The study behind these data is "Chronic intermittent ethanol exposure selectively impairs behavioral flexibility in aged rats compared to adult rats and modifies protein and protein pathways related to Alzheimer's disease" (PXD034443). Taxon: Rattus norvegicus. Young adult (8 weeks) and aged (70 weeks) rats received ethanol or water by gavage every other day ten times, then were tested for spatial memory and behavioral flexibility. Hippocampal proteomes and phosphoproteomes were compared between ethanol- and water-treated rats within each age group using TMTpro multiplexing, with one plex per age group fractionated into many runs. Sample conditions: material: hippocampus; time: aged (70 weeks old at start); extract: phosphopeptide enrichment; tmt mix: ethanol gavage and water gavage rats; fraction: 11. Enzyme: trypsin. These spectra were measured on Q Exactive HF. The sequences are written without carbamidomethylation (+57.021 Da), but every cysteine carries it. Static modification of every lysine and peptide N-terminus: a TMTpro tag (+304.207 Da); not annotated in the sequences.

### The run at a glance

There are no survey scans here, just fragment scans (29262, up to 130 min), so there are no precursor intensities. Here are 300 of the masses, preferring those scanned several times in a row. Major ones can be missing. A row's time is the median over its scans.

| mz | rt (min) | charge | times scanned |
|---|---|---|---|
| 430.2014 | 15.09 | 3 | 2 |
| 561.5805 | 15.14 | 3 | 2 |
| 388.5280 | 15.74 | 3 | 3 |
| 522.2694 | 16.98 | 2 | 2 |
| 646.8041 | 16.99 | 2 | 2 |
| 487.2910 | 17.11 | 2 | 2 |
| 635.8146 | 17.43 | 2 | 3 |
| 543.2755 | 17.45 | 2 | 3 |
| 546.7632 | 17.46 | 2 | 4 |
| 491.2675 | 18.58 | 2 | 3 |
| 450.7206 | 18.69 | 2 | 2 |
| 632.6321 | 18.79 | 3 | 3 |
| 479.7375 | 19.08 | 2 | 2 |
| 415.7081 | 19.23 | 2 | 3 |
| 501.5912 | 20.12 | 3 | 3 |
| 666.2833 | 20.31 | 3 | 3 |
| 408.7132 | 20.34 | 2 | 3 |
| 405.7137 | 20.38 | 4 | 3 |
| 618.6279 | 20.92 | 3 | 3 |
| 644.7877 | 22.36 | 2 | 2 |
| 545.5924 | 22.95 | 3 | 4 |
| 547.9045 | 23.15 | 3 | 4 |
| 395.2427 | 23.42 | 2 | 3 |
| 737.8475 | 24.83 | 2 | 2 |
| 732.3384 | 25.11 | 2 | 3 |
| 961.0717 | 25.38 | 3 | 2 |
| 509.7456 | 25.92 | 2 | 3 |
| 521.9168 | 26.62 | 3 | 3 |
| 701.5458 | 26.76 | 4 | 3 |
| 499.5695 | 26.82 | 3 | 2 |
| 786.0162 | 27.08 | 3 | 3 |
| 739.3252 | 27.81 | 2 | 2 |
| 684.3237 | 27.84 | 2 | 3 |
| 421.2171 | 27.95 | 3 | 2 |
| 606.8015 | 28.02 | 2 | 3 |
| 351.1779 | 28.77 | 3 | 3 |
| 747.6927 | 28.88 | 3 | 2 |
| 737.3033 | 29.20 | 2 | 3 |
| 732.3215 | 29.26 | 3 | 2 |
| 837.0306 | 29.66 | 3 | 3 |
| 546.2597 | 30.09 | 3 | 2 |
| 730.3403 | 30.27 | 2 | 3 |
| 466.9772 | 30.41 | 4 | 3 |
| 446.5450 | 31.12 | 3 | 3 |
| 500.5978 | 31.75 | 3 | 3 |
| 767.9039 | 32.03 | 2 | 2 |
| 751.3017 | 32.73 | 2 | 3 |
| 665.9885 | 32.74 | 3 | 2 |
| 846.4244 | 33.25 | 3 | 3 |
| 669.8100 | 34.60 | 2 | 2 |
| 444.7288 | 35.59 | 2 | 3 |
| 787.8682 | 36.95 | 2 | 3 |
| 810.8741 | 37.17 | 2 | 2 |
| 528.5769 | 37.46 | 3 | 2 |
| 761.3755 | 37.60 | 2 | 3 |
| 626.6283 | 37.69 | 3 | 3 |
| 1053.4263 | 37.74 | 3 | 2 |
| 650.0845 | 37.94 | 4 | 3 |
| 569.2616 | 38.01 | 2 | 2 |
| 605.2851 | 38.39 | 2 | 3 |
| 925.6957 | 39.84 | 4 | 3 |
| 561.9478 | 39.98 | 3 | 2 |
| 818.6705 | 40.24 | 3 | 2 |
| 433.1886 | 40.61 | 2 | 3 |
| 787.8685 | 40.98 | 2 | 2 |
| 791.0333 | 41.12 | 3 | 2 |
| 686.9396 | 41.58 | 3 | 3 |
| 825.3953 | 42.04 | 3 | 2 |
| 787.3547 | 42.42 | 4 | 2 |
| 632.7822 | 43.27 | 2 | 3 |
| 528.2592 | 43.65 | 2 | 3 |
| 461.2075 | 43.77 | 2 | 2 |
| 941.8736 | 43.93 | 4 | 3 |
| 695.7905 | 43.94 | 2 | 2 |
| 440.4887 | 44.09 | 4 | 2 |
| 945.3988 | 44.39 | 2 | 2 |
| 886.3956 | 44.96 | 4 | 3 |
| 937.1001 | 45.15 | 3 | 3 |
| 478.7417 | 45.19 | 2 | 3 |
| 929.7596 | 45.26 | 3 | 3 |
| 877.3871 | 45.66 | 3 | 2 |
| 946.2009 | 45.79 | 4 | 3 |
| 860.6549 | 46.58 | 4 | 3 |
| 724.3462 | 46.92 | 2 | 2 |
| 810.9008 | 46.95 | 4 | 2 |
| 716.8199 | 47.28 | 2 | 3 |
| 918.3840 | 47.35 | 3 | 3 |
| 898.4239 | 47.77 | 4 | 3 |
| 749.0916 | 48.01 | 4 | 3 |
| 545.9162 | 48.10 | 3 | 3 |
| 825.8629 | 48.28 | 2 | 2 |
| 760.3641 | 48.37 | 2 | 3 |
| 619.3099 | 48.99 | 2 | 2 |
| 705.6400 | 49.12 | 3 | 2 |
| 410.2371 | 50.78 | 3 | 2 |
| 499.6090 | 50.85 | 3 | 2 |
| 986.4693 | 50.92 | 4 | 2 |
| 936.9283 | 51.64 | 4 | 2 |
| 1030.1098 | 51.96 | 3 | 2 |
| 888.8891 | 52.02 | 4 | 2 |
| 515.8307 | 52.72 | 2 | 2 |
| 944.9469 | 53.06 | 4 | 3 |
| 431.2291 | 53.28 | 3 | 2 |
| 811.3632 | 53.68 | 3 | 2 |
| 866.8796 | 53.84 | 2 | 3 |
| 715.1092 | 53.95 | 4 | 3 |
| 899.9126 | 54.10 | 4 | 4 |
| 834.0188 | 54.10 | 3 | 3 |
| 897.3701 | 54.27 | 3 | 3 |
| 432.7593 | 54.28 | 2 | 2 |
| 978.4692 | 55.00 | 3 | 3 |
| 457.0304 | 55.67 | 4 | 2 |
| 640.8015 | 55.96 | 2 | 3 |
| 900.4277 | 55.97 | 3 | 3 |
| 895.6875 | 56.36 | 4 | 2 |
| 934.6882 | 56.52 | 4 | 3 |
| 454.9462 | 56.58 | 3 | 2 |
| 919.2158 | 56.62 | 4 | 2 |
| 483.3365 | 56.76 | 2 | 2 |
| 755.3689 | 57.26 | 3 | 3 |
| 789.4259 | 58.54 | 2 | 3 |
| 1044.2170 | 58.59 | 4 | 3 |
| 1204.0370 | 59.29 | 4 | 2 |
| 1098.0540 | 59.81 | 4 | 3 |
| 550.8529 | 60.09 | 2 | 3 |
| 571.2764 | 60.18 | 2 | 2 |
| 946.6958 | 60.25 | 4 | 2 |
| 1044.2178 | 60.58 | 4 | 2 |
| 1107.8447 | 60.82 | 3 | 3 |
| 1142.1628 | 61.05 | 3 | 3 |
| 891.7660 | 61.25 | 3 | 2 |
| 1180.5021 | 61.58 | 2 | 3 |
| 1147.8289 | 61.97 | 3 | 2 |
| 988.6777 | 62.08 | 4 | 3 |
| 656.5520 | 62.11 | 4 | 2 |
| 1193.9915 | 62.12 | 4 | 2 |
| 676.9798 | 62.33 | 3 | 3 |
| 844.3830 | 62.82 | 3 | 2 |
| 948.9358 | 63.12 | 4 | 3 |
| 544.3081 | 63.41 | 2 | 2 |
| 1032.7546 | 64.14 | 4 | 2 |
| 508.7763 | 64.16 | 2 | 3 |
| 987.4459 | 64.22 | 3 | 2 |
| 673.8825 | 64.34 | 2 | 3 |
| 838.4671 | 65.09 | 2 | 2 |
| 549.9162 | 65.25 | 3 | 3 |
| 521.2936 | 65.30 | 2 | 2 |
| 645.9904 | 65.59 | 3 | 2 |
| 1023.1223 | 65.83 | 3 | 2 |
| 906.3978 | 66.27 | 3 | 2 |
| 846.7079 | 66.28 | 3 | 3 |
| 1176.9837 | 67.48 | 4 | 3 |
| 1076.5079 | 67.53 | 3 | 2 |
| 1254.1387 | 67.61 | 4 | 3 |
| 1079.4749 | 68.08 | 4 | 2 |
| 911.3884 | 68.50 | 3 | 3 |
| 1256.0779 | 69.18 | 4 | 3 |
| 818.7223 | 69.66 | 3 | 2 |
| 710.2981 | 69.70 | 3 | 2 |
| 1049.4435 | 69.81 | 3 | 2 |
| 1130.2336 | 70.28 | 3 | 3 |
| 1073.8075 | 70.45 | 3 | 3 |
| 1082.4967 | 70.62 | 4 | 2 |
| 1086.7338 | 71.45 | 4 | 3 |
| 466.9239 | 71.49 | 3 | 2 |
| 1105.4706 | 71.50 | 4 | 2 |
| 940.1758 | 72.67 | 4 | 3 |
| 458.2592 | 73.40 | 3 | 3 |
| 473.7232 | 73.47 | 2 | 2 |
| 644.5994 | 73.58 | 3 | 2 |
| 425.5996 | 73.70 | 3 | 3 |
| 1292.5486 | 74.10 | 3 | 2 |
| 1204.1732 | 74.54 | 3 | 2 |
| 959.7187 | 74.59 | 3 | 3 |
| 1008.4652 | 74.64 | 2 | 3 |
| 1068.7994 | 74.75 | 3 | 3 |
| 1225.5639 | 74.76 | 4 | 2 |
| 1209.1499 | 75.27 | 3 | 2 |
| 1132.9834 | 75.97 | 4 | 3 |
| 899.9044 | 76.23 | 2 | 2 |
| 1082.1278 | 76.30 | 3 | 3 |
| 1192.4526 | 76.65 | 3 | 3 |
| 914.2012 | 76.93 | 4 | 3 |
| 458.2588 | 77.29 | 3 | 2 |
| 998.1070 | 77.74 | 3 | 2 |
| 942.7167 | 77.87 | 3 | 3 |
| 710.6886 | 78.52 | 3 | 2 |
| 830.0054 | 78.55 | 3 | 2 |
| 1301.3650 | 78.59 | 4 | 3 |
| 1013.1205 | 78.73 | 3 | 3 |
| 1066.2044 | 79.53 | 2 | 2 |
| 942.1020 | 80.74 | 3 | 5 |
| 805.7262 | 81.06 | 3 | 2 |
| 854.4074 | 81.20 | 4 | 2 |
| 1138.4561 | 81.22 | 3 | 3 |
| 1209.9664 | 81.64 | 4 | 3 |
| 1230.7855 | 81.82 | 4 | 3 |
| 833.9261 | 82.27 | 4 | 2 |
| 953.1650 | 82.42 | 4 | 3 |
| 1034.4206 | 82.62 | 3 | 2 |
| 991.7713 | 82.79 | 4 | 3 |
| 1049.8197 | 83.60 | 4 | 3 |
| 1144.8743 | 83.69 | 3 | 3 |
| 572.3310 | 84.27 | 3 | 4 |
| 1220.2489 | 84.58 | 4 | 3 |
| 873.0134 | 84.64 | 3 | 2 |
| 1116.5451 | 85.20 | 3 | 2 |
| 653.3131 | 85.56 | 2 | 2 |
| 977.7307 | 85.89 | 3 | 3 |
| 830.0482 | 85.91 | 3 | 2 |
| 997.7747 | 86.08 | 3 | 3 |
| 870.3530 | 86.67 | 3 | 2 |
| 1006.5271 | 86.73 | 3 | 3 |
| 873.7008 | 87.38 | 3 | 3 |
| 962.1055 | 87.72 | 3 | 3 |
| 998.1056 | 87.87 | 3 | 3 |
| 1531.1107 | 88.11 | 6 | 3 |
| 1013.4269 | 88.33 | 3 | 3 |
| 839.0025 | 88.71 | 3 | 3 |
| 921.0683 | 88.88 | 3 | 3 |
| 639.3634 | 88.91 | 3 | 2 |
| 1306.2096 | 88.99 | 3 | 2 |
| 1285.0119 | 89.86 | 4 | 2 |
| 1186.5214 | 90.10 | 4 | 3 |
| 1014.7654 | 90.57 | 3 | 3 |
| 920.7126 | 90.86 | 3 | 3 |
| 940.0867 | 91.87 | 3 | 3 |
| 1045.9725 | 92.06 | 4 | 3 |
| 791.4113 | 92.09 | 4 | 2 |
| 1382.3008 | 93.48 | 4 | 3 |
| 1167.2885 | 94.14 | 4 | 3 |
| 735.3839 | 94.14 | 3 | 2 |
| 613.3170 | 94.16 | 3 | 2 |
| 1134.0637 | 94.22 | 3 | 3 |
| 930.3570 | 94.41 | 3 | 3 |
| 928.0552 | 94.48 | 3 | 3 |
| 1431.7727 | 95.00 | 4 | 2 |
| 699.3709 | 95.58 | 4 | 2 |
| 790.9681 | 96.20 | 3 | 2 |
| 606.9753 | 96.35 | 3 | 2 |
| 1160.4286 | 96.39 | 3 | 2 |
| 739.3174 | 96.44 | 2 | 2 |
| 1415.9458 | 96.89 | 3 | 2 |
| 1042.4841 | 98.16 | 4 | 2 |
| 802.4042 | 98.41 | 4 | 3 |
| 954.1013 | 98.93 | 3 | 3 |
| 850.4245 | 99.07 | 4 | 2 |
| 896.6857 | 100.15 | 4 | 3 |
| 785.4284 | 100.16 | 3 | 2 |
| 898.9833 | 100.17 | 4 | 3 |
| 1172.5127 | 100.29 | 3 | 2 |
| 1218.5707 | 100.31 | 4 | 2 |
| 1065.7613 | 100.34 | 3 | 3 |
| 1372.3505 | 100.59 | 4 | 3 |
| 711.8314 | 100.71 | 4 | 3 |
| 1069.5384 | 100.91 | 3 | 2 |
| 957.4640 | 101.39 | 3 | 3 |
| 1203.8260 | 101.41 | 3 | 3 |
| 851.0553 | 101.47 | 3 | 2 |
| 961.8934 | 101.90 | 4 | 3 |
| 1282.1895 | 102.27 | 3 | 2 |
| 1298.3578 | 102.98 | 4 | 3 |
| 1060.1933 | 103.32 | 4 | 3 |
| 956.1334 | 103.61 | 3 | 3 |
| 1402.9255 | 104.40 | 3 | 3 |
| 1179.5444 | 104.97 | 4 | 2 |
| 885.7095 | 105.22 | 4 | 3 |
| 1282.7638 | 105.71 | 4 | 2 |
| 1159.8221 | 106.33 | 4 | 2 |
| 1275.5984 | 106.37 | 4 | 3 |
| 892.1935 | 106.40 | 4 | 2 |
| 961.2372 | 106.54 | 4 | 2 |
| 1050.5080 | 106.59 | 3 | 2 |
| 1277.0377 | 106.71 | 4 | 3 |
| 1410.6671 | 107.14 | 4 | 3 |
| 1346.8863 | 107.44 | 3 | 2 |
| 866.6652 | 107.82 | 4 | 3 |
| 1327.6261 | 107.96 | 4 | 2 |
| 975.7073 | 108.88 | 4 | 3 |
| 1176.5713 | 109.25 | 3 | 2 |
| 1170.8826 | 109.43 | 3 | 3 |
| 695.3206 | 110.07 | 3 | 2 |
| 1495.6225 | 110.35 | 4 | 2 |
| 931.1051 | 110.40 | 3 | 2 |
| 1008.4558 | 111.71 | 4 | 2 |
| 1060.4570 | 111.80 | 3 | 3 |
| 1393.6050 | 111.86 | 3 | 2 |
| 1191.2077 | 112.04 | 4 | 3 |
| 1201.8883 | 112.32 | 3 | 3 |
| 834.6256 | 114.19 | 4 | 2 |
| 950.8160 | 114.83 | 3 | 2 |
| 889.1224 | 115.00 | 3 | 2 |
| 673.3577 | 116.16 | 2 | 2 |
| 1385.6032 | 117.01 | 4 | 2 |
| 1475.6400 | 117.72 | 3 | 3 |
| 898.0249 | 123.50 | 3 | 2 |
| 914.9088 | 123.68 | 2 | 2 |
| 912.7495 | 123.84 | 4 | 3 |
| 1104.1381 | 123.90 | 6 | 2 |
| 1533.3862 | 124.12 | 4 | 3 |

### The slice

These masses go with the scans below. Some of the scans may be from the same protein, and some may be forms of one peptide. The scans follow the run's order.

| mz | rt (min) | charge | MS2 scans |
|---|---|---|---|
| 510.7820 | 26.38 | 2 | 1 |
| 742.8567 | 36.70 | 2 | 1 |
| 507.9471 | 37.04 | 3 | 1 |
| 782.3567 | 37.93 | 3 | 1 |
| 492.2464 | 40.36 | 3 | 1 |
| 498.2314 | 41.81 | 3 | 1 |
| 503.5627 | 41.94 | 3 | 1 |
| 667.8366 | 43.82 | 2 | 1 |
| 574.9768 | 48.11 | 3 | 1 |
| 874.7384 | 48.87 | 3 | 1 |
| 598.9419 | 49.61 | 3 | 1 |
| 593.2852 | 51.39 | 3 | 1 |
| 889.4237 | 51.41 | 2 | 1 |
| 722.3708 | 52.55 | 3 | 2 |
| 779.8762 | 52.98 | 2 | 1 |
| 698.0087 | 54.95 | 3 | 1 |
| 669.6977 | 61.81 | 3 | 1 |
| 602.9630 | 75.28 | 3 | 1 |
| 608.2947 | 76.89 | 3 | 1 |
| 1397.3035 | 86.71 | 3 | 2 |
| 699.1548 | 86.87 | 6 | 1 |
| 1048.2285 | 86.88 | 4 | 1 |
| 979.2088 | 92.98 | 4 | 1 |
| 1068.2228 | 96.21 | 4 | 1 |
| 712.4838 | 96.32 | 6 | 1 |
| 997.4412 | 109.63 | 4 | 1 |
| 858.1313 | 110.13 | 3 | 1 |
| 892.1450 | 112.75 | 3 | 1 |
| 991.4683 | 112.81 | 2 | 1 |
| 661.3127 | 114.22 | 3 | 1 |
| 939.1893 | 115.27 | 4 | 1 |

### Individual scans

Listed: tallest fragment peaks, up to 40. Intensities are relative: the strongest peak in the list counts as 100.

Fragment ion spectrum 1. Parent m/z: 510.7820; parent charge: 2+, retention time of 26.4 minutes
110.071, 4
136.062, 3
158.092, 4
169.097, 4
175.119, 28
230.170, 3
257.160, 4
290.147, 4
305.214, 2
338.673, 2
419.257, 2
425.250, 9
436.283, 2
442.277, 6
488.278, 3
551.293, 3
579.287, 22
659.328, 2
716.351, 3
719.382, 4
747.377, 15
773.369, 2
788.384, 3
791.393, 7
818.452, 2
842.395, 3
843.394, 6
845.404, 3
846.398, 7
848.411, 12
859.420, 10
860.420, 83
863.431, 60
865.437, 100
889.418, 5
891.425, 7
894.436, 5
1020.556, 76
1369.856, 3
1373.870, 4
Peak assignments: 175.119: y1 +R | 442.277: y4 +PAV | 659.328: y6 +GC | 419.257: b2 +GG | 579.287: b3 +C | 747.377: b5 +PA | 158.092: y1-17 | 257.160: y2-17 | 425.250: y4-17 | 551.293: a3 | 719.382: a5 | 1020.556: precursor | 305.214: cleaved tag
Ranked matches: {"GGCPAVR": "confident"}

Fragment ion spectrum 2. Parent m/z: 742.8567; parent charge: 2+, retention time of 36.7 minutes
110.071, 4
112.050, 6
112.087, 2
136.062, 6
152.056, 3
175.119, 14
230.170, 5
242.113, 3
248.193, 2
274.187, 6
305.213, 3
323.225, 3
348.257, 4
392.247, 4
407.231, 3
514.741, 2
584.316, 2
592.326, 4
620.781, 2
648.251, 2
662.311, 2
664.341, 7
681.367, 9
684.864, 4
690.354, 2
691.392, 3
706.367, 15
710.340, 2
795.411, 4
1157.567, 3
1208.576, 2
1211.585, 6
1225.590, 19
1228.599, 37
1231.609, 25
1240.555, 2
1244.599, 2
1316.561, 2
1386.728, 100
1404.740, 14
Peak assignments: 175.119: y1 +R | 274.187: y2 +V | 392.247: b1 +S | 592.326: b3 +AE | 706.367: b4 +N | 584.316: y6-98 | 681.367: y7-98 | 795.411: y8-98 | 112.087: Imm-R-17 | 305.213: cleaved tag
Ranked matches: {"SAENPPSGS(+79.97)VR": "tentative", "SAENPPS(+79.97)GSVR": "tentative"}
The peaks do not settle the modification site.

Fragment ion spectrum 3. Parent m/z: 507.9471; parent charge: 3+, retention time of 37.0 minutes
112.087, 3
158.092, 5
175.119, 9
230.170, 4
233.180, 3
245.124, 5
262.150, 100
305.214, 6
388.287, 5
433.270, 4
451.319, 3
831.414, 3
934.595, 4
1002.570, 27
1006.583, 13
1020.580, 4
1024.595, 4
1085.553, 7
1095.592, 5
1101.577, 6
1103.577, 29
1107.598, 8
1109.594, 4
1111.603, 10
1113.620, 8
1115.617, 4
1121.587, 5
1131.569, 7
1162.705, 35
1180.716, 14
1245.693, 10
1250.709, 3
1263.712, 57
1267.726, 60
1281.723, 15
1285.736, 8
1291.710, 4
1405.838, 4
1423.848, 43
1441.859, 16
Peak assignments: 175.119: y1 +R | 262.150: y2 +S | 433.270: b1 +Q | 158.092: y1-17 | 245.124: y2-17 | 934.595: b3-98 | 1162.705: b5-98 | 112.087: Imm-R-17 | 305.214: cleaved tag
Ranked matches: {"QKS(+79.97)IDSR": "confident"}

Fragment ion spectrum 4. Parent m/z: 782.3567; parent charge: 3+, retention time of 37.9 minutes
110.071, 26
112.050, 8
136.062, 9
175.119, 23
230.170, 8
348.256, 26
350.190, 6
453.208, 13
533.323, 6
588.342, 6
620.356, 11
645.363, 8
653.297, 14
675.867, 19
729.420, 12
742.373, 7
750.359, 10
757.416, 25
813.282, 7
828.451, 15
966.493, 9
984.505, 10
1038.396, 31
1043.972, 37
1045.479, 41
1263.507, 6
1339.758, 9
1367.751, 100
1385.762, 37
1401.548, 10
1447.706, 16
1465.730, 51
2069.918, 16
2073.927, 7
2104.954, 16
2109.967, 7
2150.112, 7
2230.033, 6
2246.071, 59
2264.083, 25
Peak assignments: 175.119: y1 +R | 453.208: y3 +YD
Ranked matches: {"KNSS(+79.97)GNENEEDYDR": "doubtful", "KNS(+79.97)SGNENEEDYDR": "doubtful"}
The peaks do not settle the modification site.

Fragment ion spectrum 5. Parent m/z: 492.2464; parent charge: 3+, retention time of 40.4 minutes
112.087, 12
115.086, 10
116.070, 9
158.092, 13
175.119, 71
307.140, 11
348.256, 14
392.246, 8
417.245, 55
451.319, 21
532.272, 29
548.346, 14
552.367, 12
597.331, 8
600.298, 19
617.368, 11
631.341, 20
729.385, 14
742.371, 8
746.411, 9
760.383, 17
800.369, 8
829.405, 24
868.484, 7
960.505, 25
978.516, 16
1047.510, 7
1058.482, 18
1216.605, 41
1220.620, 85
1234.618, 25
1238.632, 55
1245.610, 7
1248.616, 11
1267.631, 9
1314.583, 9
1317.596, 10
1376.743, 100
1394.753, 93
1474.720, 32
Peak assignments: 175.119: y1 +R | 417.245: y3 +LE | 532.272: y4 +D | 631.341: y5 +V | 760.383: y6 +E | 392.246: b1 +S | 548.346: b2 +R | 1058.482: b6 | 158.092: y1-17 | 742.371: y6-18 | 829.405: y7-98 | 617.368: b3-98 | 746.411: b4-98 | 960.505: b6-98 | 1474.720: precursor | 112.087: Imm-R-17
Ranked matches: {"SRS(+79.97)EVDLER": "confident"}

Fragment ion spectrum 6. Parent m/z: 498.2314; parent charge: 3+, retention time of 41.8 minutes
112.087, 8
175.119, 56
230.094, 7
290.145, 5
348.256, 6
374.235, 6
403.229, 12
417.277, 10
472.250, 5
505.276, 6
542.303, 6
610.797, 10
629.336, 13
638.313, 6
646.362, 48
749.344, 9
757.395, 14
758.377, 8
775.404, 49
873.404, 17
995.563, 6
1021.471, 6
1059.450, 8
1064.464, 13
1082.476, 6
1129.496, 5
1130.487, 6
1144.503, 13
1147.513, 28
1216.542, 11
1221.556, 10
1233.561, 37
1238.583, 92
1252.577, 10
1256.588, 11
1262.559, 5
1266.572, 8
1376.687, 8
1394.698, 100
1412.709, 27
Peak assignments: 175.119: y1 +R | 290.145: y2 +D | 403.229: y3 +L | 646.362: y5 +SR | 775.404: y6 +E | 1021.471: y8 +MD | 542.303: y4-17 | 629.336: y5-17 | 757.395: y6-18 | 758.377: y6-17 | 873.404: y7-17 | 505.276: b2-98 | 749.344: b4-98 | 610.797: b8-98^2 | 472.250: SRLD internal | 112.087: Imm-R-17
Ranked matches: {"S(+79.97)MDESRLDR": "confident"}

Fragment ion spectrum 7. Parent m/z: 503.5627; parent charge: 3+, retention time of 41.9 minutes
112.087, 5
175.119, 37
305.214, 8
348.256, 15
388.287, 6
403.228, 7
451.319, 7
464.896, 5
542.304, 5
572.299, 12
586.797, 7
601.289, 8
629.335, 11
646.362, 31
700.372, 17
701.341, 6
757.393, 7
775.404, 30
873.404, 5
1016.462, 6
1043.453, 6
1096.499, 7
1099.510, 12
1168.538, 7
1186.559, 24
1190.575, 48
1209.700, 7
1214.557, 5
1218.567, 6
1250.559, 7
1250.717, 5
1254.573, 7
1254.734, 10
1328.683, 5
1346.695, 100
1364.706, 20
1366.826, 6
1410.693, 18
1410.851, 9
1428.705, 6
Relative to scan 6, this peptide measures about 15.99 Da heavier. Recurring here: scan 6's y1, y3, y5 and y6.
Peak assignments: 175.119: y1 +R | 403.228: y3 +LD | 646.362: y5 +SR | 775.404: y6 +E | 542.304: y4-17 | 629.335: y5-17 | 757.393: y6-18 | 873.404: y7-17 | 112.087: Imm-R-17 | 305.214: cleaved tag
Ranked matches: {"S(+79.97)M(+15.99)DESRLDR": "confident"}

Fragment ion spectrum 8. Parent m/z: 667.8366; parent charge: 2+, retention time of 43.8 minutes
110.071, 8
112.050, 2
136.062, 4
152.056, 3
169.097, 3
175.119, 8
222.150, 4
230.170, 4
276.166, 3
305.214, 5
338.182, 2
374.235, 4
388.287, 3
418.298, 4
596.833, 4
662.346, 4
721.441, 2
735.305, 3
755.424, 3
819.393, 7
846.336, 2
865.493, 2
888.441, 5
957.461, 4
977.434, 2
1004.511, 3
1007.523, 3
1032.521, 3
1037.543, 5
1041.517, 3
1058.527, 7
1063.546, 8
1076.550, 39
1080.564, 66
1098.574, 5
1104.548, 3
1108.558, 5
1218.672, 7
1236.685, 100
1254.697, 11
Peak assignments: 175.119: y1 +R | 418.298: b1 +L | 721.441: b4 +TTT | 865.493: b6 +SG | 819.393: y8-98 | 305.214: cleaved tag
Ranked matches: {"LTTTSGQS(+79.97)R": "leaning", "LTTTS(+79.97)GQSR": "doubtful"}
The peaks do not settle the modification site.

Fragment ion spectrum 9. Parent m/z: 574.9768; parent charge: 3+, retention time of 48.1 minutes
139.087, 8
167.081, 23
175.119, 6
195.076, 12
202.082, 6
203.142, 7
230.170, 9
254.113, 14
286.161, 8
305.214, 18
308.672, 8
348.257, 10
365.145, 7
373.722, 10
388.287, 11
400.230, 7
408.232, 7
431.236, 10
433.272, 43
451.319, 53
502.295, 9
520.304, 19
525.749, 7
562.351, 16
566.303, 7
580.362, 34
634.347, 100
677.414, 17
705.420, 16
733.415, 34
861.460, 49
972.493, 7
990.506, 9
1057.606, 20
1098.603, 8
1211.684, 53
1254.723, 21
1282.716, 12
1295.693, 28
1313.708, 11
Peak assignments: 451.319: y1 +K | 580.362: y2 +E | 677.414: y3 +P | 373.722: y4^2 +S(-18.01) | 861.460: y5 +D | 431.236: y5^2 | 990.506: y6 +E | 433.272: b1 +Q | 520.304: b2 +S | 634.347: b3 +N | 733.415: b4 +V | 562.351: y2-18 | 972.493: y6-18 | 502.295: b2-18 | 705.420: a4 | 139.087: S(-18.01)P-28 internal | 167.081: S(-18.01)P internal | 202.082: SN internal | 305.214: cleaved tag
Ranked matches: {"QSNVEDS(-18.01)PEK": "fairly confident"}

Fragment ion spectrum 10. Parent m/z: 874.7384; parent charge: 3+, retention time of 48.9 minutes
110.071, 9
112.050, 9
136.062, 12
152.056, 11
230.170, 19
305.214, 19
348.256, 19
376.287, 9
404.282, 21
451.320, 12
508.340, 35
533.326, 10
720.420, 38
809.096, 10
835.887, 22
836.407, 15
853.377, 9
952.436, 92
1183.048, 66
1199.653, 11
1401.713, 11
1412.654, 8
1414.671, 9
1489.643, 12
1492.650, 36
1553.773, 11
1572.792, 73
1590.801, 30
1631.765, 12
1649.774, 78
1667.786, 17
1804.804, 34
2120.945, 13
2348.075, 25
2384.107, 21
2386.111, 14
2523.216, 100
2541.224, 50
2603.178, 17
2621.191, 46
Peak assignments: 451.320: y1 +K | 508.340: y2 +G | 720.420: y4 +PD | 835.887: y12^2 | 404.282: b1 +V | 533.326: b2 +E | 952.436: b6 | 1572.792: y12-98 | 2120.945: y17-98 | 1804.804: b14-98 | 376.287: a1 | 305.214: cleaved tag
Ranked matches: {"VECGSDPEENSARS(+79.97)PDGK": "leaning", "VECGSDPEENS(+79.97)ARSPDGK": "doubtful"}
The peaks do not settle the modification site.

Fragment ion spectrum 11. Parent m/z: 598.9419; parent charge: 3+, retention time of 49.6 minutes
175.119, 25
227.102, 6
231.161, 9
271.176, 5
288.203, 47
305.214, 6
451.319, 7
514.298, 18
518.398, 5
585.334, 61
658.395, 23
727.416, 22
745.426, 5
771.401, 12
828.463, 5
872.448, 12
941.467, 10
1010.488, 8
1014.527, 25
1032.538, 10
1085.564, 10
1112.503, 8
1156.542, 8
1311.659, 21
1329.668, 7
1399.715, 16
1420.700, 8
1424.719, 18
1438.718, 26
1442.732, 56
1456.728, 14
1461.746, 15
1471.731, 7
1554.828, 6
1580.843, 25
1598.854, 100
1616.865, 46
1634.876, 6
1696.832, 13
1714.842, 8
Peak assignments: 175.119: y1 +R | 288.203: y2 +L | 514.298: y4 +PE | 585.334: y5 +A | 771.401: y7 +AD | 872.448: y8 +T | 231.161: b1^2 +R | 271.176: y2-17 | 941.467: y9-98 | 658.395: b3-98 | 1112.503: b7-98 | 305.214: cleaved tag
Ranked matches: {"RQS(+79.97)S(+79.97)TADAPELR": "tentative", "RQS(+79.97)ST(+79.97)ADAPELR": "doubtful"}
The peaks do not settle the modification site.

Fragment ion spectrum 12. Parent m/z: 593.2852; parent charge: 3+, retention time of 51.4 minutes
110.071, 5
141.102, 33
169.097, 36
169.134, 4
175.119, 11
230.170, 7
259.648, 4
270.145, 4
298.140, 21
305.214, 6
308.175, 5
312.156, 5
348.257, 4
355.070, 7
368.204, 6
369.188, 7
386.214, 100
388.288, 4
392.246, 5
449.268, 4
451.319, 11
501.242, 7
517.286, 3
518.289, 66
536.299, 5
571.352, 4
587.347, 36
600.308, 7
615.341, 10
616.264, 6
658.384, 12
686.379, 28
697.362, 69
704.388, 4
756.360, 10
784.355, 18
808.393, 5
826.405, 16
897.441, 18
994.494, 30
Peak assignments: 175.119: y1 +R | 386.214: y3 +PN | 501.242: y4 +D | 600.308: y5 +V | 697.362: y6 +P | 826.405: y7 +E | 897.441: y8 +A | 994.494: y9 +P | 392.246: b1 +S | 449.268: b2 +G | 616.264: b3 +S(+79.97) | 784.355: b5 +PA | 368.204: y3-18 | 369.188: y3-17 | 808.393: y7-18 | 518.289: b3-98 | 615.341: b4-98 | 686.379: b5-98 | 756.360: a5 | 141.102: PA-28 internal | 169.097: PA internal | 298.140: PAE internal | 312.156: PVD internal | 305.214: cleaved tag
Ranked matches: {"SGS(+79.97)PAPAEPVDPNR": "confident"}

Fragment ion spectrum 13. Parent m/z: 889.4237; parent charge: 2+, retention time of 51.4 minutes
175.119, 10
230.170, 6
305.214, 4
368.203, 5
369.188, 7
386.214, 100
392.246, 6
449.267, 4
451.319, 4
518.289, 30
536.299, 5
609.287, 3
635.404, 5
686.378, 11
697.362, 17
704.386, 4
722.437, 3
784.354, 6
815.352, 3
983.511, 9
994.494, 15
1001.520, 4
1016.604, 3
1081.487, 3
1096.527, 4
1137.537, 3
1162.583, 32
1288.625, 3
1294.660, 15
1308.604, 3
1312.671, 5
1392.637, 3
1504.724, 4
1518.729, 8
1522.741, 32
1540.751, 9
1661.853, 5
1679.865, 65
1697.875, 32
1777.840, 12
The same neutral mass as scan 12, at another charge and at about the same time. Recurring here: scan 12's b1, b2, b5, y1, y3, y6 and y9.
Peak assignments: 175.119: y1 +R | 386.214: y3 +PN | 697.362: y6 +PVD | 994.494: y9 +PAE | 1162.583: y11 +PA | 392.246: b1 +S | 449.267: b2 +G | 784.354: b5 +S(+79.97)PA | 1081.487: b8 +PAE | 1392.637: b11 +PVD | 368.203: y3-18 | 369.188: y3-17 | 1288.625: y13-98 | 518.289: b3-98 | 686.378: b5-98 | 983.511: b8-98 | 1294.660: b11-98 | 1777.840: precursor | 609.287: PAEPVD internal | 305.214: cleaved tag
Ranked matches: {"SGS(+79.97)PAPAEPVDPNR": "confident"}

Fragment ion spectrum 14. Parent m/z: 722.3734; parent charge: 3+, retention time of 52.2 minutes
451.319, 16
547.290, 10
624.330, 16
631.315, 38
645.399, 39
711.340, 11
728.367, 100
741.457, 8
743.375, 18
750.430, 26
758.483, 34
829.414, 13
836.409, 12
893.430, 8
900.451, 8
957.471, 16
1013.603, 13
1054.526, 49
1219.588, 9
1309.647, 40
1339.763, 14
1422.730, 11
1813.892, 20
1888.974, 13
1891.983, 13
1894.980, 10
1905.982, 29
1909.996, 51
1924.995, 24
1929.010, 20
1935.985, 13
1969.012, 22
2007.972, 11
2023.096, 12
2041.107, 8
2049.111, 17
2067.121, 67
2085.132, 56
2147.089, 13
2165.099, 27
Peak assignments: 631.315: y7 | 728.367: y8 +P | 829.414: y9 +T | 900.451: y10 +A | 957.471: y11 +G | 1054.526: y12 +P | 1309.647: y15 +PGT | 1422.730: y16 +L | 743.375: b3 +TRT(+79.97) | 711.340: y8-17 | 645.399: b3-98 | 758.483: b4-98 | 1013.603: b7-98 | 547.290: b7-18^2 | 624.330: b9-18^2 | 1339.763: b11-98 | 2165.099: precursor
Ranked matches: {"TRT(+79.97)LPGTPGATPPASGGSR": "tentative", "T(+79.97)RTLPGTPGATPPASGGSR": "tentative"}
The peaks do not settle the modification site.

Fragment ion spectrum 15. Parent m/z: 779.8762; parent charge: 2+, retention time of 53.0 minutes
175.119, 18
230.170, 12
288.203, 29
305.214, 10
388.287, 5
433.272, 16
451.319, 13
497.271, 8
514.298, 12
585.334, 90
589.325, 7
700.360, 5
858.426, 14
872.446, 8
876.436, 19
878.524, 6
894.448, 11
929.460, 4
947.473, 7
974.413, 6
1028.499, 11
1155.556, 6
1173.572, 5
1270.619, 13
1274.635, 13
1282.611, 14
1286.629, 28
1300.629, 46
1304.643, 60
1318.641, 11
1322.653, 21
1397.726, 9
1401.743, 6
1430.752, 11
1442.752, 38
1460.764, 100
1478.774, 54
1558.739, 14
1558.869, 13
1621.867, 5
Peak assignments: 175.119: y1 +R | 288.203: y2 +L | 514.298: y4 +PE | 585.334: y5 +A | 700.360: y6 +D | 872.446: y8 +TA | 433.272: b1 +Q | 974.413: b6 | 497.271: y4-17 | 1028.499: y10-98 | 589.325: b3-98 | 876.436: b6-98 | 947.473: b7-98 | 1173.572: b9-98 | 1558.739: precursor | 305.214: cleaved tag
Ranked matches: {"QSS(+79.97)TADAPELR": "leaning", "QS(+79.97)STADAPELR": "doubtful"}
The peaks do not settle the modification site.

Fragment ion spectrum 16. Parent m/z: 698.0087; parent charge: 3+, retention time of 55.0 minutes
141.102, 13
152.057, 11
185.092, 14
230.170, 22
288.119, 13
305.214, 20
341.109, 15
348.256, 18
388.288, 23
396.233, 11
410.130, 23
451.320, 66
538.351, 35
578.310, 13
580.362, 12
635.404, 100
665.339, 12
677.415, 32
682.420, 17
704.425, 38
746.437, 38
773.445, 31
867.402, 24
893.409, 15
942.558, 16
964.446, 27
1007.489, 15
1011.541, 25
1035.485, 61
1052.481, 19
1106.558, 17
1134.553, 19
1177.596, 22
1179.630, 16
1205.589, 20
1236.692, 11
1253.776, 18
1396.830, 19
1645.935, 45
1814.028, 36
Peak assignments: 451.320: y1 +K | 580.362: y2 +E | 677.415: y3 +P | 578.310: b3 +SDA | 665.339: b4 +S | 867.402: b6 +SD | 1052.481: b8 +QG | 746.437: y4-98 | 942.558: y6-98 | 305.214: cleaved tag
Ranked matches: {"SDASSDQGPVS(+79.97)PEK": "confident"}

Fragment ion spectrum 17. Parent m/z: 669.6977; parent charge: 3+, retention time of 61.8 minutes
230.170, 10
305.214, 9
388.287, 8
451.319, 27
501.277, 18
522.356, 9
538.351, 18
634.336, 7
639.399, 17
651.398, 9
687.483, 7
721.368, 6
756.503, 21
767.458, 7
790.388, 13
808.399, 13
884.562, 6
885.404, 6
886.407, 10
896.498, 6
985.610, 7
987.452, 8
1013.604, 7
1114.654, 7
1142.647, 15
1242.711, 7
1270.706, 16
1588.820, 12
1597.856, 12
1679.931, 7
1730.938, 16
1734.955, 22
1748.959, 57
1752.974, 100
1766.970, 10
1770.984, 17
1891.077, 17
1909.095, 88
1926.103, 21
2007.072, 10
Peak assignments: 451.319: y1 +K | 538.351: y2 +S | 639.399: y3 +T | 767.458: y4 +Q | 896.498: y5 +E | 687.483: b3 +RLL | 756.503: b4-98 | 884.562: b5-98 | 1013.604: b6-98 | 1142.647: b7-98 | 1270.706: b8-98 | 2007.072: precursor | 305.214: cleaved tag
Ranked matches: {"RLLS(+79.97)QEEQTSK": "confident"}

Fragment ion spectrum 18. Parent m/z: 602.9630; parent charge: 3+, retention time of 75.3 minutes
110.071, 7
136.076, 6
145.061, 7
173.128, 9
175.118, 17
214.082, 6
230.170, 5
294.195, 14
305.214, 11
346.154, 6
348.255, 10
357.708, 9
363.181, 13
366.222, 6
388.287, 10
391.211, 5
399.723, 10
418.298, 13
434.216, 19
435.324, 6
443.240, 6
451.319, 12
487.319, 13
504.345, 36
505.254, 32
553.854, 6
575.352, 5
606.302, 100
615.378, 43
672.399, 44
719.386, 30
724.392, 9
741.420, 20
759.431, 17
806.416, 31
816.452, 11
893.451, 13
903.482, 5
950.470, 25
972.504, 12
Peak assignments: 175.118: y1 +R | 363.181: y3 +GM | 434.216: y4 +A | 505.254: y5 +A | 606.302: y6 +T | 719.386: y7 +I | 806.416: y8 +S | 893.451: y9 +S | 950.470: y10 +G | 418.298: b1 +L | 346.154: y3-17 | 487.319: b2-98 | 615.378: b3-98 | 672.399: b4-98 | 759.431: b5-98 | 816.452: b6-98 | 903.482: b7-98 | 145.061: GS internal | 305.214: cleaved tag
Ranked matches: {"LS(+79.97)QGSGSSITAAGMR": "confident"}

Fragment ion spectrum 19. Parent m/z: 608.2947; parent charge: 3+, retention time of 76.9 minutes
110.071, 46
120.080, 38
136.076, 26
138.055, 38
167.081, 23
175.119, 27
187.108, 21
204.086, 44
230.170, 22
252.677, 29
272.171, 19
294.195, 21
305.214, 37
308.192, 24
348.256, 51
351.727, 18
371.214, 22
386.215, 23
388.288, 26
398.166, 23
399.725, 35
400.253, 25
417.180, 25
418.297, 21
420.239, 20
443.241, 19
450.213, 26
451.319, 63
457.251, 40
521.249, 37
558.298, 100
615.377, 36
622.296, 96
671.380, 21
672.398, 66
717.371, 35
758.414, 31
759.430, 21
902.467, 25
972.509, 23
Relative to scan 18, this peptide measures about 16.00 Da heavier. Recurring here: that scan's b1 and y1. Shifted by that mass: scan 18's y4 to 450.213, y5 to 521.249, y6 to 622.296.
Peak assignments: 175.119: y1 +R | 450.213: y4 +AGM(+15.99) | 521.249: y5 +A | 622.296: y6 +T | 418.297: b1 +L | 386.215: y4-64 | 457.251: y5-64 | 558.298: y6-64 | 671.380: y7-64 | 717.371: y7-18 | 758.414: y8-64 | 902.467: y10-64 | 615.377: b3-98 | 672.398: b4-98 | 759.430: b5-98 | 305.214: cleaved tag
Ranked matches: {"LS(+79.97)QGSGSSITAAGM(+15.99)R": "confident"}

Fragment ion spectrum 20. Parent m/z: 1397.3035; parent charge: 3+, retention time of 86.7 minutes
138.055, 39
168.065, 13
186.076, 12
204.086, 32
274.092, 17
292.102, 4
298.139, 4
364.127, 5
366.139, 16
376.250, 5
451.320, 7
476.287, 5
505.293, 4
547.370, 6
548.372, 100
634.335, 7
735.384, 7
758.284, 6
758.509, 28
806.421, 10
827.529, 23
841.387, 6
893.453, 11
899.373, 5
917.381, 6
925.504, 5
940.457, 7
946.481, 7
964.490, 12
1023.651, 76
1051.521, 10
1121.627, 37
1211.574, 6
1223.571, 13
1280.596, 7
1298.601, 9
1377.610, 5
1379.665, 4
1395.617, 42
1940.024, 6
Peak assignments: 451.320: y1 +K | 548.372: y2 +P | 758.509: y4 +PL | 925.504: y5 +S(+79.97) | 1121.627: y7 +PV | 376.250: b1 +A | 505.293: b2 +E | 634.335: b3 +E | 735.384: b4 +T | 806.421: b5 +A | 893.453: b6 +S | 964.490: b7 +A | 1051.521: b8 +S | 1223.571: b10 +GD | 1280.596: b11 +G | 1395.617: b12 +D | 827.529: y5-98 | 1023.651: y7-98 | 1940.024: y17-98 | 946.481: b7-18 | 1377.610: b12-18 | 298.139: PEA internal | 364.127: PVS(+79.97) internal
Ranked matches: {"AEETASASGDGDPSGEEEEPEATSSDTGAPVS(+79.97)PLPK": "fairly confident"}

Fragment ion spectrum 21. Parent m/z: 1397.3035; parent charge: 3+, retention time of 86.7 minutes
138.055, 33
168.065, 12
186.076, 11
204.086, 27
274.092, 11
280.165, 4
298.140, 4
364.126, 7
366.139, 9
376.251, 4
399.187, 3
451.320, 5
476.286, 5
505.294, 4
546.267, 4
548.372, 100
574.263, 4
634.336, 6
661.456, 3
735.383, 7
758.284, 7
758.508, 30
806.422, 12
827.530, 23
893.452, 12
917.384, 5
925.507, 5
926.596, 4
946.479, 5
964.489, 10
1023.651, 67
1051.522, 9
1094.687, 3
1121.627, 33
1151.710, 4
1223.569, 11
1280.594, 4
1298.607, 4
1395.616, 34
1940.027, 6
Same precursor as scan 20 and at about the same time. The peaks in common include scan 20's b10, b11, b12, y1, y2, y4, y5 and y7.
Peak assignments: 451.320: y1 +K | 548.372: y2 +P | 661.456: y3 +L | 758.508: y4 +P | 925.507: y5 +S(+79.97) | 1121.627: y7 +PV | 376.251: b1 +A | 505.294: b2 +E | 634.336: b3 +E | 735.383: b4 +T | 806.422: b5 +A | 893.452: b6 +S | 964.489: b7 +A | 1051.522: b8 +S | 1223.569: b10 +GD | 1280.594: b11 +G | 1395.616: b12 +D | 827.530: y5-98 | 926.596: y6-98 | 1023.651: y7-98 | 1094.687: y8-98 | 1151.710: y9-98 | 1940.027: y17-98 | 946.479: b7-18 | 298.140: PEA internal | 364.126: PVS(+79.97) internal | 399.187: PEAT internal | 574.263: PVS(+79.97)PL internal
Ranked matches: {"AEETASASGDGDPSGEEEEPEATSSDTGAPVS(+79.97)PLPK": "confident"}

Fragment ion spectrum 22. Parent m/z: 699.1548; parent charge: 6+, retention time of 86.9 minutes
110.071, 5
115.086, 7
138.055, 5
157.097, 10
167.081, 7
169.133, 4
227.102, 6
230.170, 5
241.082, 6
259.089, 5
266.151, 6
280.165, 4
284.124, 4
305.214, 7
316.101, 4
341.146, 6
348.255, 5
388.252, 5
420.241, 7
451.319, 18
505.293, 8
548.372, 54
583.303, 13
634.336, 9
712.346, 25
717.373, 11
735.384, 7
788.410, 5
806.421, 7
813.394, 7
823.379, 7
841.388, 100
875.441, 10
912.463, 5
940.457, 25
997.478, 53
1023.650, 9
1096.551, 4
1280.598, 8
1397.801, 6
Same neutral mass as scan 20, in a different charge state and at about the same time. The peaks in common include scan 20's b2, b3, b4, b5, b11, y1 and y2.
Peak assignments: 451.319: y1 +K | 548.372: y2 +P | 505.293: b2 +AE | 634.336: b3 +E | 735.384: b4 +T | 806.421: b5 +A | 1280.598: b11 | 1023.650: y7-98 | 717.373: b4-18 | 788.410: b5-18 | 875.441: b6-18 | 348.255: a1 | 305.214: cleaved tag
Ranked matches: {"AEETASASGDGDPSGEEEEPEATSSDTGAPVS(+79.97)PLPK": "tentative"}

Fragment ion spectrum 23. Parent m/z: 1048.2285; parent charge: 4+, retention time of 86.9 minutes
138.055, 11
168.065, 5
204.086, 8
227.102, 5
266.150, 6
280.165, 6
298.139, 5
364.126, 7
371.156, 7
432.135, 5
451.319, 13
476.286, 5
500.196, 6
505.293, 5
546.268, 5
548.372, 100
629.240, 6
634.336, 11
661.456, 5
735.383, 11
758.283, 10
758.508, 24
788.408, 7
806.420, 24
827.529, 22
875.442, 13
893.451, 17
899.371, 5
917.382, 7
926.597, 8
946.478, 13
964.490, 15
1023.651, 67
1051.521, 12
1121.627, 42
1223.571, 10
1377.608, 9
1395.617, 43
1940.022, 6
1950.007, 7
Same neutral mass as scan 20, at another charge and at about the same time. Shared peaks include scan 20's b7, b8, b10, b12, y1, y2, y4 and y7.
Peak assignments: 451.319: y1 +K | 548.372: y2 +P | 661.456: y3 +L | 758.508: y4 +P | 1121.627: y7 +PVS(+79.97) | 505.293: b2 +AE | 634.336: b3 +E | 735.383: b4 +T | 806.420: b5 +A | 893.451: b6 +S | 964.490: b7 +A | 1051.521: b8 +S | 1223.571: b10 +GD | 1395.617: b12 +GD | 827.529: y5-98 | 926.597: y6-98 | 1023.651: y7-98 | 1940.022: y17-98 | 788.408: b5-18 | 875.442: b6-18 | 946.478: b7-18 | 1377.608: b12-18 | 227.102: EP internal | 298.139: PEA internal | 364.126: PVS(+79.97) internal | 371.156: PSGE internal | 500.196: PSGEE internal | 629.240: PSGEEE internal
Ranked matches: {"AEETASASGDGDPSGEEEEPEATSSDTGAPVS(+79.97)PLPK": "fairly confident"}

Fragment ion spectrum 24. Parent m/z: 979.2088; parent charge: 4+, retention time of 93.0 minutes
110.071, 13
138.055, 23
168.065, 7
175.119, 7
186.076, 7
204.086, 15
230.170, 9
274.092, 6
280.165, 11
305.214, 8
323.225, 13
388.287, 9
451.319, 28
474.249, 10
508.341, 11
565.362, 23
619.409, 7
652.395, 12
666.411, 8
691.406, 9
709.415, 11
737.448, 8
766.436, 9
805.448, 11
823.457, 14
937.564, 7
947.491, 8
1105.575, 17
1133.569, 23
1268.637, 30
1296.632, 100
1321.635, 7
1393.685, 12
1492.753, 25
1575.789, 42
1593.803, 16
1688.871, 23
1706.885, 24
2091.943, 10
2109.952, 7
Peak assignments: 451.319: y1 +K | 508.341: y2 +G | 565.362: y3 +G | 652.395: y4 +S | 709.415: y5 +G | 766.436: y6 +G | 823.457: y7 +G | 947.491: b5 | 474.249: b5^2 | 1133.569: b6 +W | 1296.632: b7 +Y | 1393.685: b8 +P | 1492.753: b9 +V | 1593.803: b10 +T | 1706.885: b11 +L | 691.406: y5-18 | 805.448: y7-18 | 1321.635: y15-98 | 2109.952: y25-98 | 1575.789: b10-18 | 1688.871: b11-18 | 1105.575: a6 | 1268.637: a7 | 110.071: Imm-H | 305.214: cleaved tag
Ranked matches: {"HFTEQWYPVTLPTGSGGSGGMGS(+79.97)GGGGGSGGGSGGK": "doubtful", "HFTEQWYPVTLPTGSGGSGGMGSGGGGGS(+79.97)GGGSGGK": "doubtful", "HFTEQWYPVTLPTGSGGS(+79.97)GGMGSGGGGGSGGGSGGK": "doubtful", "HFTEQWYPVTLPTGS(+79.97)GGSGGMGSGGGGGSGGGSGGK": "doubtful"}
The peaks do not settle the modification site.

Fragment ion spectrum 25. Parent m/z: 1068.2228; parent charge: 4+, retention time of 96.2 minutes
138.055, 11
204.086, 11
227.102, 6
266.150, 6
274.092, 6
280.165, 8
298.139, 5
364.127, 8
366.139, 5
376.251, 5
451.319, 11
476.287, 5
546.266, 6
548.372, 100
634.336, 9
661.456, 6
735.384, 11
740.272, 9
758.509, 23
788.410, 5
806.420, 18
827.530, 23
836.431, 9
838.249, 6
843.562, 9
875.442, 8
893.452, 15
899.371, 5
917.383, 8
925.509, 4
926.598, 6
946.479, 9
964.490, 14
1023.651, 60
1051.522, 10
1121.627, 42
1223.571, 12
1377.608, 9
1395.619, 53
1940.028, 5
Compared with scan 20, the neutral mass is about 79.97 Da heavier. Recurring here: scan 20's b8, b10, b12, y1, y2, y4, y5 and y7.
Peak assignments: 451.319: y1 +K | 548.372: y2 +P | 661.456: y3 +L | 758.509: y4 +P | 925.509: y5 +S(+79.97) | 1121.627: y7 +PV | 376.251: b1 +A | 634.336: b3 +EE | 735.384: b4 +T | 806.420: b5 +A | 893.452: b6 +S | 964.490: b7 +A | 1051.522: b8 +S | 1223.571: b10 +GD | 1395.619: b12 +GD | 827.530: y5-98 | 926.598: y6-98 | 1023.651: y7-98 | 1940.028: y17-98 | 788.410: b5-18 | 875.442: b6-18 | 946.479: b7-18 | 1377.608: b12-18 | 227.102: EP internal | 298.139: PEA internal | 364.127: PVS(+79.97) internal
Ranked matches: {"AEETASASGDGDPS(+79.97)GEEEEPEATSSDTGAPVS(+79.97)PLPK": "tentative", "AEETASASGDGDPSGEEEEPEATSS(+79.97)DTGAPVS(+79.97)PLPK": "doubtful", "AEETASASGDGDPSGEEEEPEATS(+79.97)SDTGAPVS(+79.97)PLPK": "doubtful", "AEETASASGDGDPSGEEEEPEATSSDT(+79.97)GAPVS(+79.97)PLPK": "doubtful"}
The peaks do not settle the modification site.

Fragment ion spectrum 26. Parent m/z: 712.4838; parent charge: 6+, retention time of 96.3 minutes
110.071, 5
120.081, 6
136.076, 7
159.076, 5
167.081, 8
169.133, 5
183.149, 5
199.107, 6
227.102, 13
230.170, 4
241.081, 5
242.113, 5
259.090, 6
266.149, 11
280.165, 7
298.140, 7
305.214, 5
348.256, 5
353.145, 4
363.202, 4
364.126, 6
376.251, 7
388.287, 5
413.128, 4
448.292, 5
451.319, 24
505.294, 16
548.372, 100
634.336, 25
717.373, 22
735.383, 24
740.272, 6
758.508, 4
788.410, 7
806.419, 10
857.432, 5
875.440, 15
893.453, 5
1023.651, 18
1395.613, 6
Peak assignments: 451.319: y1 +K | 548.372: y2 +P | 758.508: y4 +PL | 376.251: b1 +A | 505.294: b2 +E | 634.336: b3 +E | 735.383: b4 +T | 806.419: b5 +A | 893.453: b6 +S | 1395.613: b12 | 1023.651: y7-98 | 717.373: b4-18 | 788.410: b5-18 | 875.440: b6-18 | 348.256: a1 | 159.076: AS internal | 199.107: EP-28 internal | 227.102: EP internal | 241.081: EE-18 internal | 259.090: EE internal | 298.140: PEA internal | 364.126: PVS(+79.97) internal | 305.214: cleaved tag
Ranked matches: {"AEETASASGDGDPS(+79.97)GEEEEPEATSSDTGAPVS(+79.97)PLPK": "doubtful", "AEETASASGDGDPSGEEEEPEATSS(+79.97)DTGAPVS(+79.97)PLPK": "doubtful", "AEETASASGDGDPSGEEEEPEATS(+79.97)SDTGAPVS(+79.97)PLPK": "doubtful", "AEETASASGDGDPSGEEEEPEATSSDT(+79.97)GAPVS(+79.97)PLPK": "doubtful"}
The peaks do not settle the modification site.

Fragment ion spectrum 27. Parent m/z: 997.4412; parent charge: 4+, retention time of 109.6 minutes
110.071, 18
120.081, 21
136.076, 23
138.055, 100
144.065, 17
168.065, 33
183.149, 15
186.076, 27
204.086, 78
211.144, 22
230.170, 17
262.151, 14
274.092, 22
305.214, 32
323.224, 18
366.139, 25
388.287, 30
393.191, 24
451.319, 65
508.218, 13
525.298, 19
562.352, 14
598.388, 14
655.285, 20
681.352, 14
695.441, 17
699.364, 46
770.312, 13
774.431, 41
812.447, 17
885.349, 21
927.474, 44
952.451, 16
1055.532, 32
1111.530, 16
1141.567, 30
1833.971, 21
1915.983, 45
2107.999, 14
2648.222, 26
Peak assignments: 262.151: y2 +SR | 393.191: y3 +M | 508.218: y4 +D | 655.285: y5 +F | 770.312: y6 +D | 525.298: b2 +GY | 699.364: b4 +SS | 812.447: b5 +L | 927.474: b6 +D | 1055.532: b7 +Q | 681.352: b4-18 | 774.431: PDEK internal | 120.081: Imm-F | 136.076: Imm-Y | 305.214: cleaved tag
Ranked matches: {"GYSSLDQS(+79.97)PDEKPLVALDTDS(+79.97)DDDFDMSR": "tentative", "GYSSLDQSPDEKPLVALDT(+79.97)DS(+79.97)DDDFDMSR": "tentative", "GYSSLDQS(+79.97)PDEKPLVALDT(+79.97)DSDDDFDMSR": "doubtful"}
The peaks do not settle the modification site.

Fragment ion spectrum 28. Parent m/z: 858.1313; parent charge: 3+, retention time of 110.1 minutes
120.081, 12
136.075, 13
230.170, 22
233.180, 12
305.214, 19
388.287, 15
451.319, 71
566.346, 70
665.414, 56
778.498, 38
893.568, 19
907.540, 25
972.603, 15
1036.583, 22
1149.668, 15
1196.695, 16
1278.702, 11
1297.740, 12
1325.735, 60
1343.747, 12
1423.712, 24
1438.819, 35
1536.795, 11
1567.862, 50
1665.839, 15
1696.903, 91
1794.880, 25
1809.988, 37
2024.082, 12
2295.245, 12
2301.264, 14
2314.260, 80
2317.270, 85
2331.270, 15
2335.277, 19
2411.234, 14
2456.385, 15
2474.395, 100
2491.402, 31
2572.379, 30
Peak assignments: 451.319: y1 +K | 566.346: y2 +D | 665.414: y3 +V | 778.498: y4 +L | 907.540: y5 +E | 1036.583: y6 +E | 1149.668: y7 +L | 1278.702: y8 +E | 1423.712: b7 | 1536.795: b8 +L | 1665.839: b9 +E | 1794.880: b10 +E | 893.568: b3-98 | 1196.695: b6-98 | 1325.735: b7-98 | 1438.819: b8-98 | 1567.862: b9-98 | 1696.903: b10-98 | 1809.988: b11-98 | 2024.082: b13-98 | 2572.379: precursor | 305.214: cleaved tag
Ranked matches: {"SKS(+79.97)MTAELEELVDK": "leaning", "SKSMT(+79.97)AELEELVDK": "doubtful", "S(+79.97)KSMTAELEELVDK": "doubtful"}
The peaks do not settle the modification site.

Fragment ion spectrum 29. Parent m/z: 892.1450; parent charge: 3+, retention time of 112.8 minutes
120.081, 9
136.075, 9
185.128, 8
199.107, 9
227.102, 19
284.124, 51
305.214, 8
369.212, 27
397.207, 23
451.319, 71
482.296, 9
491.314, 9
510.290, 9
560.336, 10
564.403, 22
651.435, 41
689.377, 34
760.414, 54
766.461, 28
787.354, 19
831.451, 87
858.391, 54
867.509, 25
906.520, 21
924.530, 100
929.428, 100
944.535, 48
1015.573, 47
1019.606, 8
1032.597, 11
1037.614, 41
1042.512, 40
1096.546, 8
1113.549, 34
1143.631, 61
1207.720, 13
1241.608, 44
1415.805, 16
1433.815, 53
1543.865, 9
Peak assignments: 451.319: y1 +K | 564.403: y2 +L | 651.435: y3 +S | 766.461: y4 +D | 867.509: y5 +T | 924.530: y6 +G | 1037.614: y7 +L | 1207.720: y9 +GL | 1433.815: y11 +PE | 944.535: y16^2 | 491.314: b2 +SV | 787.354: b4 +S(+79.97)E | 858.391: b5 +A | 929.428: b6 +A | 1042.512: b7 +L | 1113.549: b8 +A | 1241.608: b9 +Q | 906.520: y6-18 | 1019.606: y7-18 | 1415.805: y11-18 | 1543.865: y12-18 | 560.336: b3-98 | 689.377: b4-98 | 760.414: b5-98 | 831.451: b6-98 | 1015.573: b8-98 | 1143.631: b9-98 | 185.128: AL internal | 199.107: PE-28 internal | 227.102: PE internal | 284.124: PEG internal | 397.207: PEGL internal | 510.290: PEGLL internal | 305.214: cleaved tag
Ranked matches: {"SVS(+79.97)EAALAQPEGLLGTDSLK": "fairly confident"}

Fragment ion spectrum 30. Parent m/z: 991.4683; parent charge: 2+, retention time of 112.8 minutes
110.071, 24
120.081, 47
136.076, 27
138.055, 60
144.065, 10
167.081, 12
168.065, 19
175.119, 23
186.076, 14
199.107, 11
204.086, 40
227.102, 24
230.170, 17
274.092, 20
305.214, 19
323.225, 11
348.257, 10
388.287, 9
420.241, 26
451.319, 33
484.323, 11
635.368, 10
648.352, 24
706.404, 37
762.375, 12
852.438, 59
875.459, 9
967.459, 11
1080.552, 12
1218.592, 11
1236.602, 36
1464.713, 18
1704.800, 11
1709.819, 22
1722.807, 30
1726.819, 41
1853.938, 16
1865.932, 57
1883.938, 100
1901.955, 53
Peak assignments: 175.119: y1 +R | 852.438: y7 | 967.459: y8 +D | 1080.552: y9 +I | 420.241: b1 +D | 648.352: b3 +LN(+0.98) | 1236.602: y11-98 | 1464.713: y13-98 | 120.081: Imm-F | 305.214: cleaved tag
Ranked matches: {"DLN(+0.98)S(+79.97)SIDLQSFMAR": "leaning"}

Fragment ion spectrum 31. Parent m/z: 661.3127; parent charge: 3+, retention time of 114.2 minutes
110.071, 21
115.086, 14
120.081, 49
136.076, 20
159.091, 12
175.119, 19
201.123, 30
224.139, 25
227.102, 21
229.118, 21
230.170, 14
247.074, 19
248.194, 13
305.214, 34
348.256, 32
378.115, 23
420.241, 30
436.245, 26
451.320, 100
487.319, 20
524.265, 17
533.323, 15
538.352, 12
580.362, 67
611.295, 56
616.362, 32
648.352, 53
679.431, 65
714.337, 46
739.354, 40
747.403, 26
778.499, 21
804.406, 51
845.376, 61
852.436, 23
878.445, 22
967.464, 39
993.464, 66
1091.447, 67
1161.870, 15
Peak assignments: 175.119: y1 +R | 524.265: y4 +FMA | 611.295: y5 +S | 739.354: y6 +Q | 852.436: y7 +L | 967.464: y8 +D | 420.241: b1 +D | 533.323: b2 +L | 648.352: b3 +N(+0.98) | 804.406: b5-98 | 120.081: Imm-F | 305.214: cleaved tag
Ranked matches: {"DLN(+0.98)S(+79.97)SIDLQSFMAR": "fairly confident"}

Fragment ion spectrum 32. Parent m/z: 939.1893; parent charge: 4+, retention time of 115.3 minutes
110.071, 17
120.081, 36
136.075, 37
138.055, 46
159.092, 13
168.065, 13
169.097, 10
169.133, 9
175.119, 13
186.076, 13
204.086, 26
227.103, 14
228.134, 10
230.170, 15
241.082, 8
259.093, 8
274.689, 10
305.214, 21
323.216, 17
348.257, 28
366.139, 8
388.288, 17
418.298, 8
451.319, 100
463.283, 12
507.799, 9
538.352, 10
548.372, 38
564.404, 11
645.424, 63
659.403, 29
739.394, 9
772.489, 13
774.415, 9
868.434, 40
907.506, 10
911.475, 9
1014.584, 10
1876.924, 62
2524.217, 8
Peak assignments: 451.319: y1 +K | 548.372: y2 +P | 274.689: y2^2 | 645.424: y3 +P | 323.216: y3^2 | 463.283: b2 +SA | 659.403: b4 +PV | 772.489: b5 +L | 1014.584: b7 +NQ | 120.081: Imm-F | 305.214: cleaved tag
Ranked matches: {"SAPVLNQIFEEGES(+79.97)DDEFDMDENLPPK": "fairly confident"}

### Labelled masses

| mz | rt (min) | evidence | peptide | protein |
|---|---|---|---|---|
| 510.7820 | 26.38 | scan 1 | GGCPAVR | Syngap1 |
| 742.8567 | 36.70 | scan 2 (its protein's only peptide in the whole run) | SAENPPSGS(+79.97)VR (site uncertain) | Morf4l2 (rests on one peptide) |
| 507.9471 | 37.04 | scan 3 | QKS(+79.97)IDSR | Shank2 |
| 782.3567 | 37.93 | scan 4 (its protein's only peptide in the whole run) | KNSS(+79.97)GNENEEDYDR (only a guess) | Lrch2, if the peptide is right (rests on one peptide) |
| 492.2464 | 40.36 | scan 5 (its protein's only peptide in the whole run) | SRS(+79.97)EVDLER | Gmpr (rests on one peptide) |
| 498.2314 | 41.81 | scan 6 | S(+79.97)MDESRLDR | Syngap1 |
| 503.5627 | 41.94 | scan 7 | S(+79.97)M(+15.99)DESRLDR | Syngap1 |
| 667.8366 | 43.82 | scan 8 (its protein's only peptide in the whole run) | LTTTSGQS(+79.97)R (site uncertain) | Ppfia2 (rests on one peptide) |
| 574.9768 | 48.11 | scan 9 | QSNVEDS(-18.01)PEK | Shank2 |
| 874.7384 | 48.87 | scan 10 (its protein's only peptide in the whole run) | VECGSDPEENSARS(+79.97)PDGK (site uncertain) | Thra (rests on one peptide) |
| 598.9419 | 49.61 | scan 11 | RQS(+79.97)S(+79.97)TADAPELR (site uncertain) | Phkb |
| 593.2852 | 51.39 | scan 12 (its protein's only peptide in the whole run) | SGS(+79.97)PAPAEPVDPNR | Baiap3 (rests on one peptide) |
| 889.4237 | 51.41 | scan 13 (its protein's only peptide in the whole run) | SGS(+79.97)PAPAEPVDPNR | Baiap3 (rests on one peptide) |
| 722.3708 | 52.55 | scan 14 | TRT(+79.97)LPGTPGATPPASGGSR (site uncertain) | Dmwd |
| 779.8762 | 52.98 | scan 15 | QSS(+79.97)TADAPELR (site uncertain) | Phkb |
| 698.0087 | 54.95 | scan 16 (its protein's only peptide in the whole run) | SDASSDQGPVS(+79.97)PEK | Bltp3a (rests on one peptide) |
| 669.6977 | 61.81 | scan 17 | RLLS(+79.97)QEEQTSK | Syngap1 |
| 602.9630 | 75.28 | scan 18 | LS(+79.97)QGSGSSITAAGMR | Syngap1 |
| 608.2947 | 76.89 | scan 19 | LS(+79.97)QGSGSSITAAGM(+15.99)R | Syngap1 |
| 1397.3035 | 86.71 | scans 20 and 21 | AEETASASGDGDPSGEEEEPEATSSDTGAPVS(+79.97)PLPK | Dmwd |
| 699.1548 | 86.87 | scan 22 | AEETASASGDGDPSGEEEEPEATSSDTGAPVS(+79.97)PLPK (uncertain) | Dmwd, if the peptide is right |
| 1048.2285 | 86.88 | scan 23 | AEETASASGDGDPSGEEEEPEATSSDTGAPVS(+79.97)PLPK | Dmwd |
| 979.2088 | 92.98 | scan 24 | HFTEQWYPVTLPTGSGGSGGMGS(+79.97)GGGGGSGGGSGGK (site uncertain) | Syngap1 |
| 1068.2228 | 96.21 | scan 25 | AEETASASGDGDPS(+79.97)GEEEEPEATSSDTGAPVS(+79.97)PLPK (site uncertain) | Dmwd |
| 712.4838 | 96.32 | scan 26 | AEETASASGDGDPS(+79.97)GEEEEPEATSSDTGAPVS(+79.97)PLPK (only a guess) | Dmwd, if the peptide is right |
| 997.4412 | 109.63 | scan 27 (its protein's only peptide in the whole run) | GYSSLDQS(+79.97)PDEKPLVALDTDS(+79.97)DDDFDMSR (site uncertain) | Fam219a (rests on one peptide) |
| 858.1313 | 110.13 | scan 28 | SKS(+79.97)MTAELEELVDK (site uncertain) | a variant or close relative of Shank2 |
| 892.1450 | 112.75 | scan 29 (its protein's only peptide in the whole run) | SVS(+79.97)EAALAQPEGLLGTDSLK | Lipe (rests on one peptide) |
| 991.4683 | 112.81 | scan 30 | DLN(+0.98)S(+79.97)SIDLQSFMAR (uncertain) | Syngap1, if the peptide is right |
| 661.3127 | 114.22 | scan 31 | DLN(+0.98)S(+79.97)SIDLQSFMAR | Syngap1 |
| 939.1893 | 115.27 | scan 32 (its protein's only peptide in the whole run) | SAPVLNQIFEEGES(+79.97)DDEFDMDENLPPK | Snrk (rests on one peptide) |

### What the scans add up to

- Scans 1, 6, 7, 17, 18, 19, 24 and 31: 6 peptides of Ras/Rap GTPase-activating protein SynGAP (Syngap1, Q9QUH6). These scans cover residues 357-392, 395-401, 762-775, 891-905, 1186-1194 and 1222-1232 of its 1308 residues. Scan 30 may belong here too.
- Scans 3, 9 and 28: 3 peptides of SH3 and multiple ankyrin repeat domains protein 2 (Shank2, Q9QX74) or of its close relatives.
- Scans 11 and 15: 2 peptides of Phosphorylase b kinase regulatory subunit (Phkb, Q5RKH5). These scans cover residues 698-709 of its 1100 residues.
- Scans 14, 20, 21, 23 and 25: 2 peptides of DM1 locus, WD repeat containing (Dmwd, F1M3D2). These scans cover residues 380-415 and 451-469 of its 678 residues. Scans 22 and 26 may belong here too.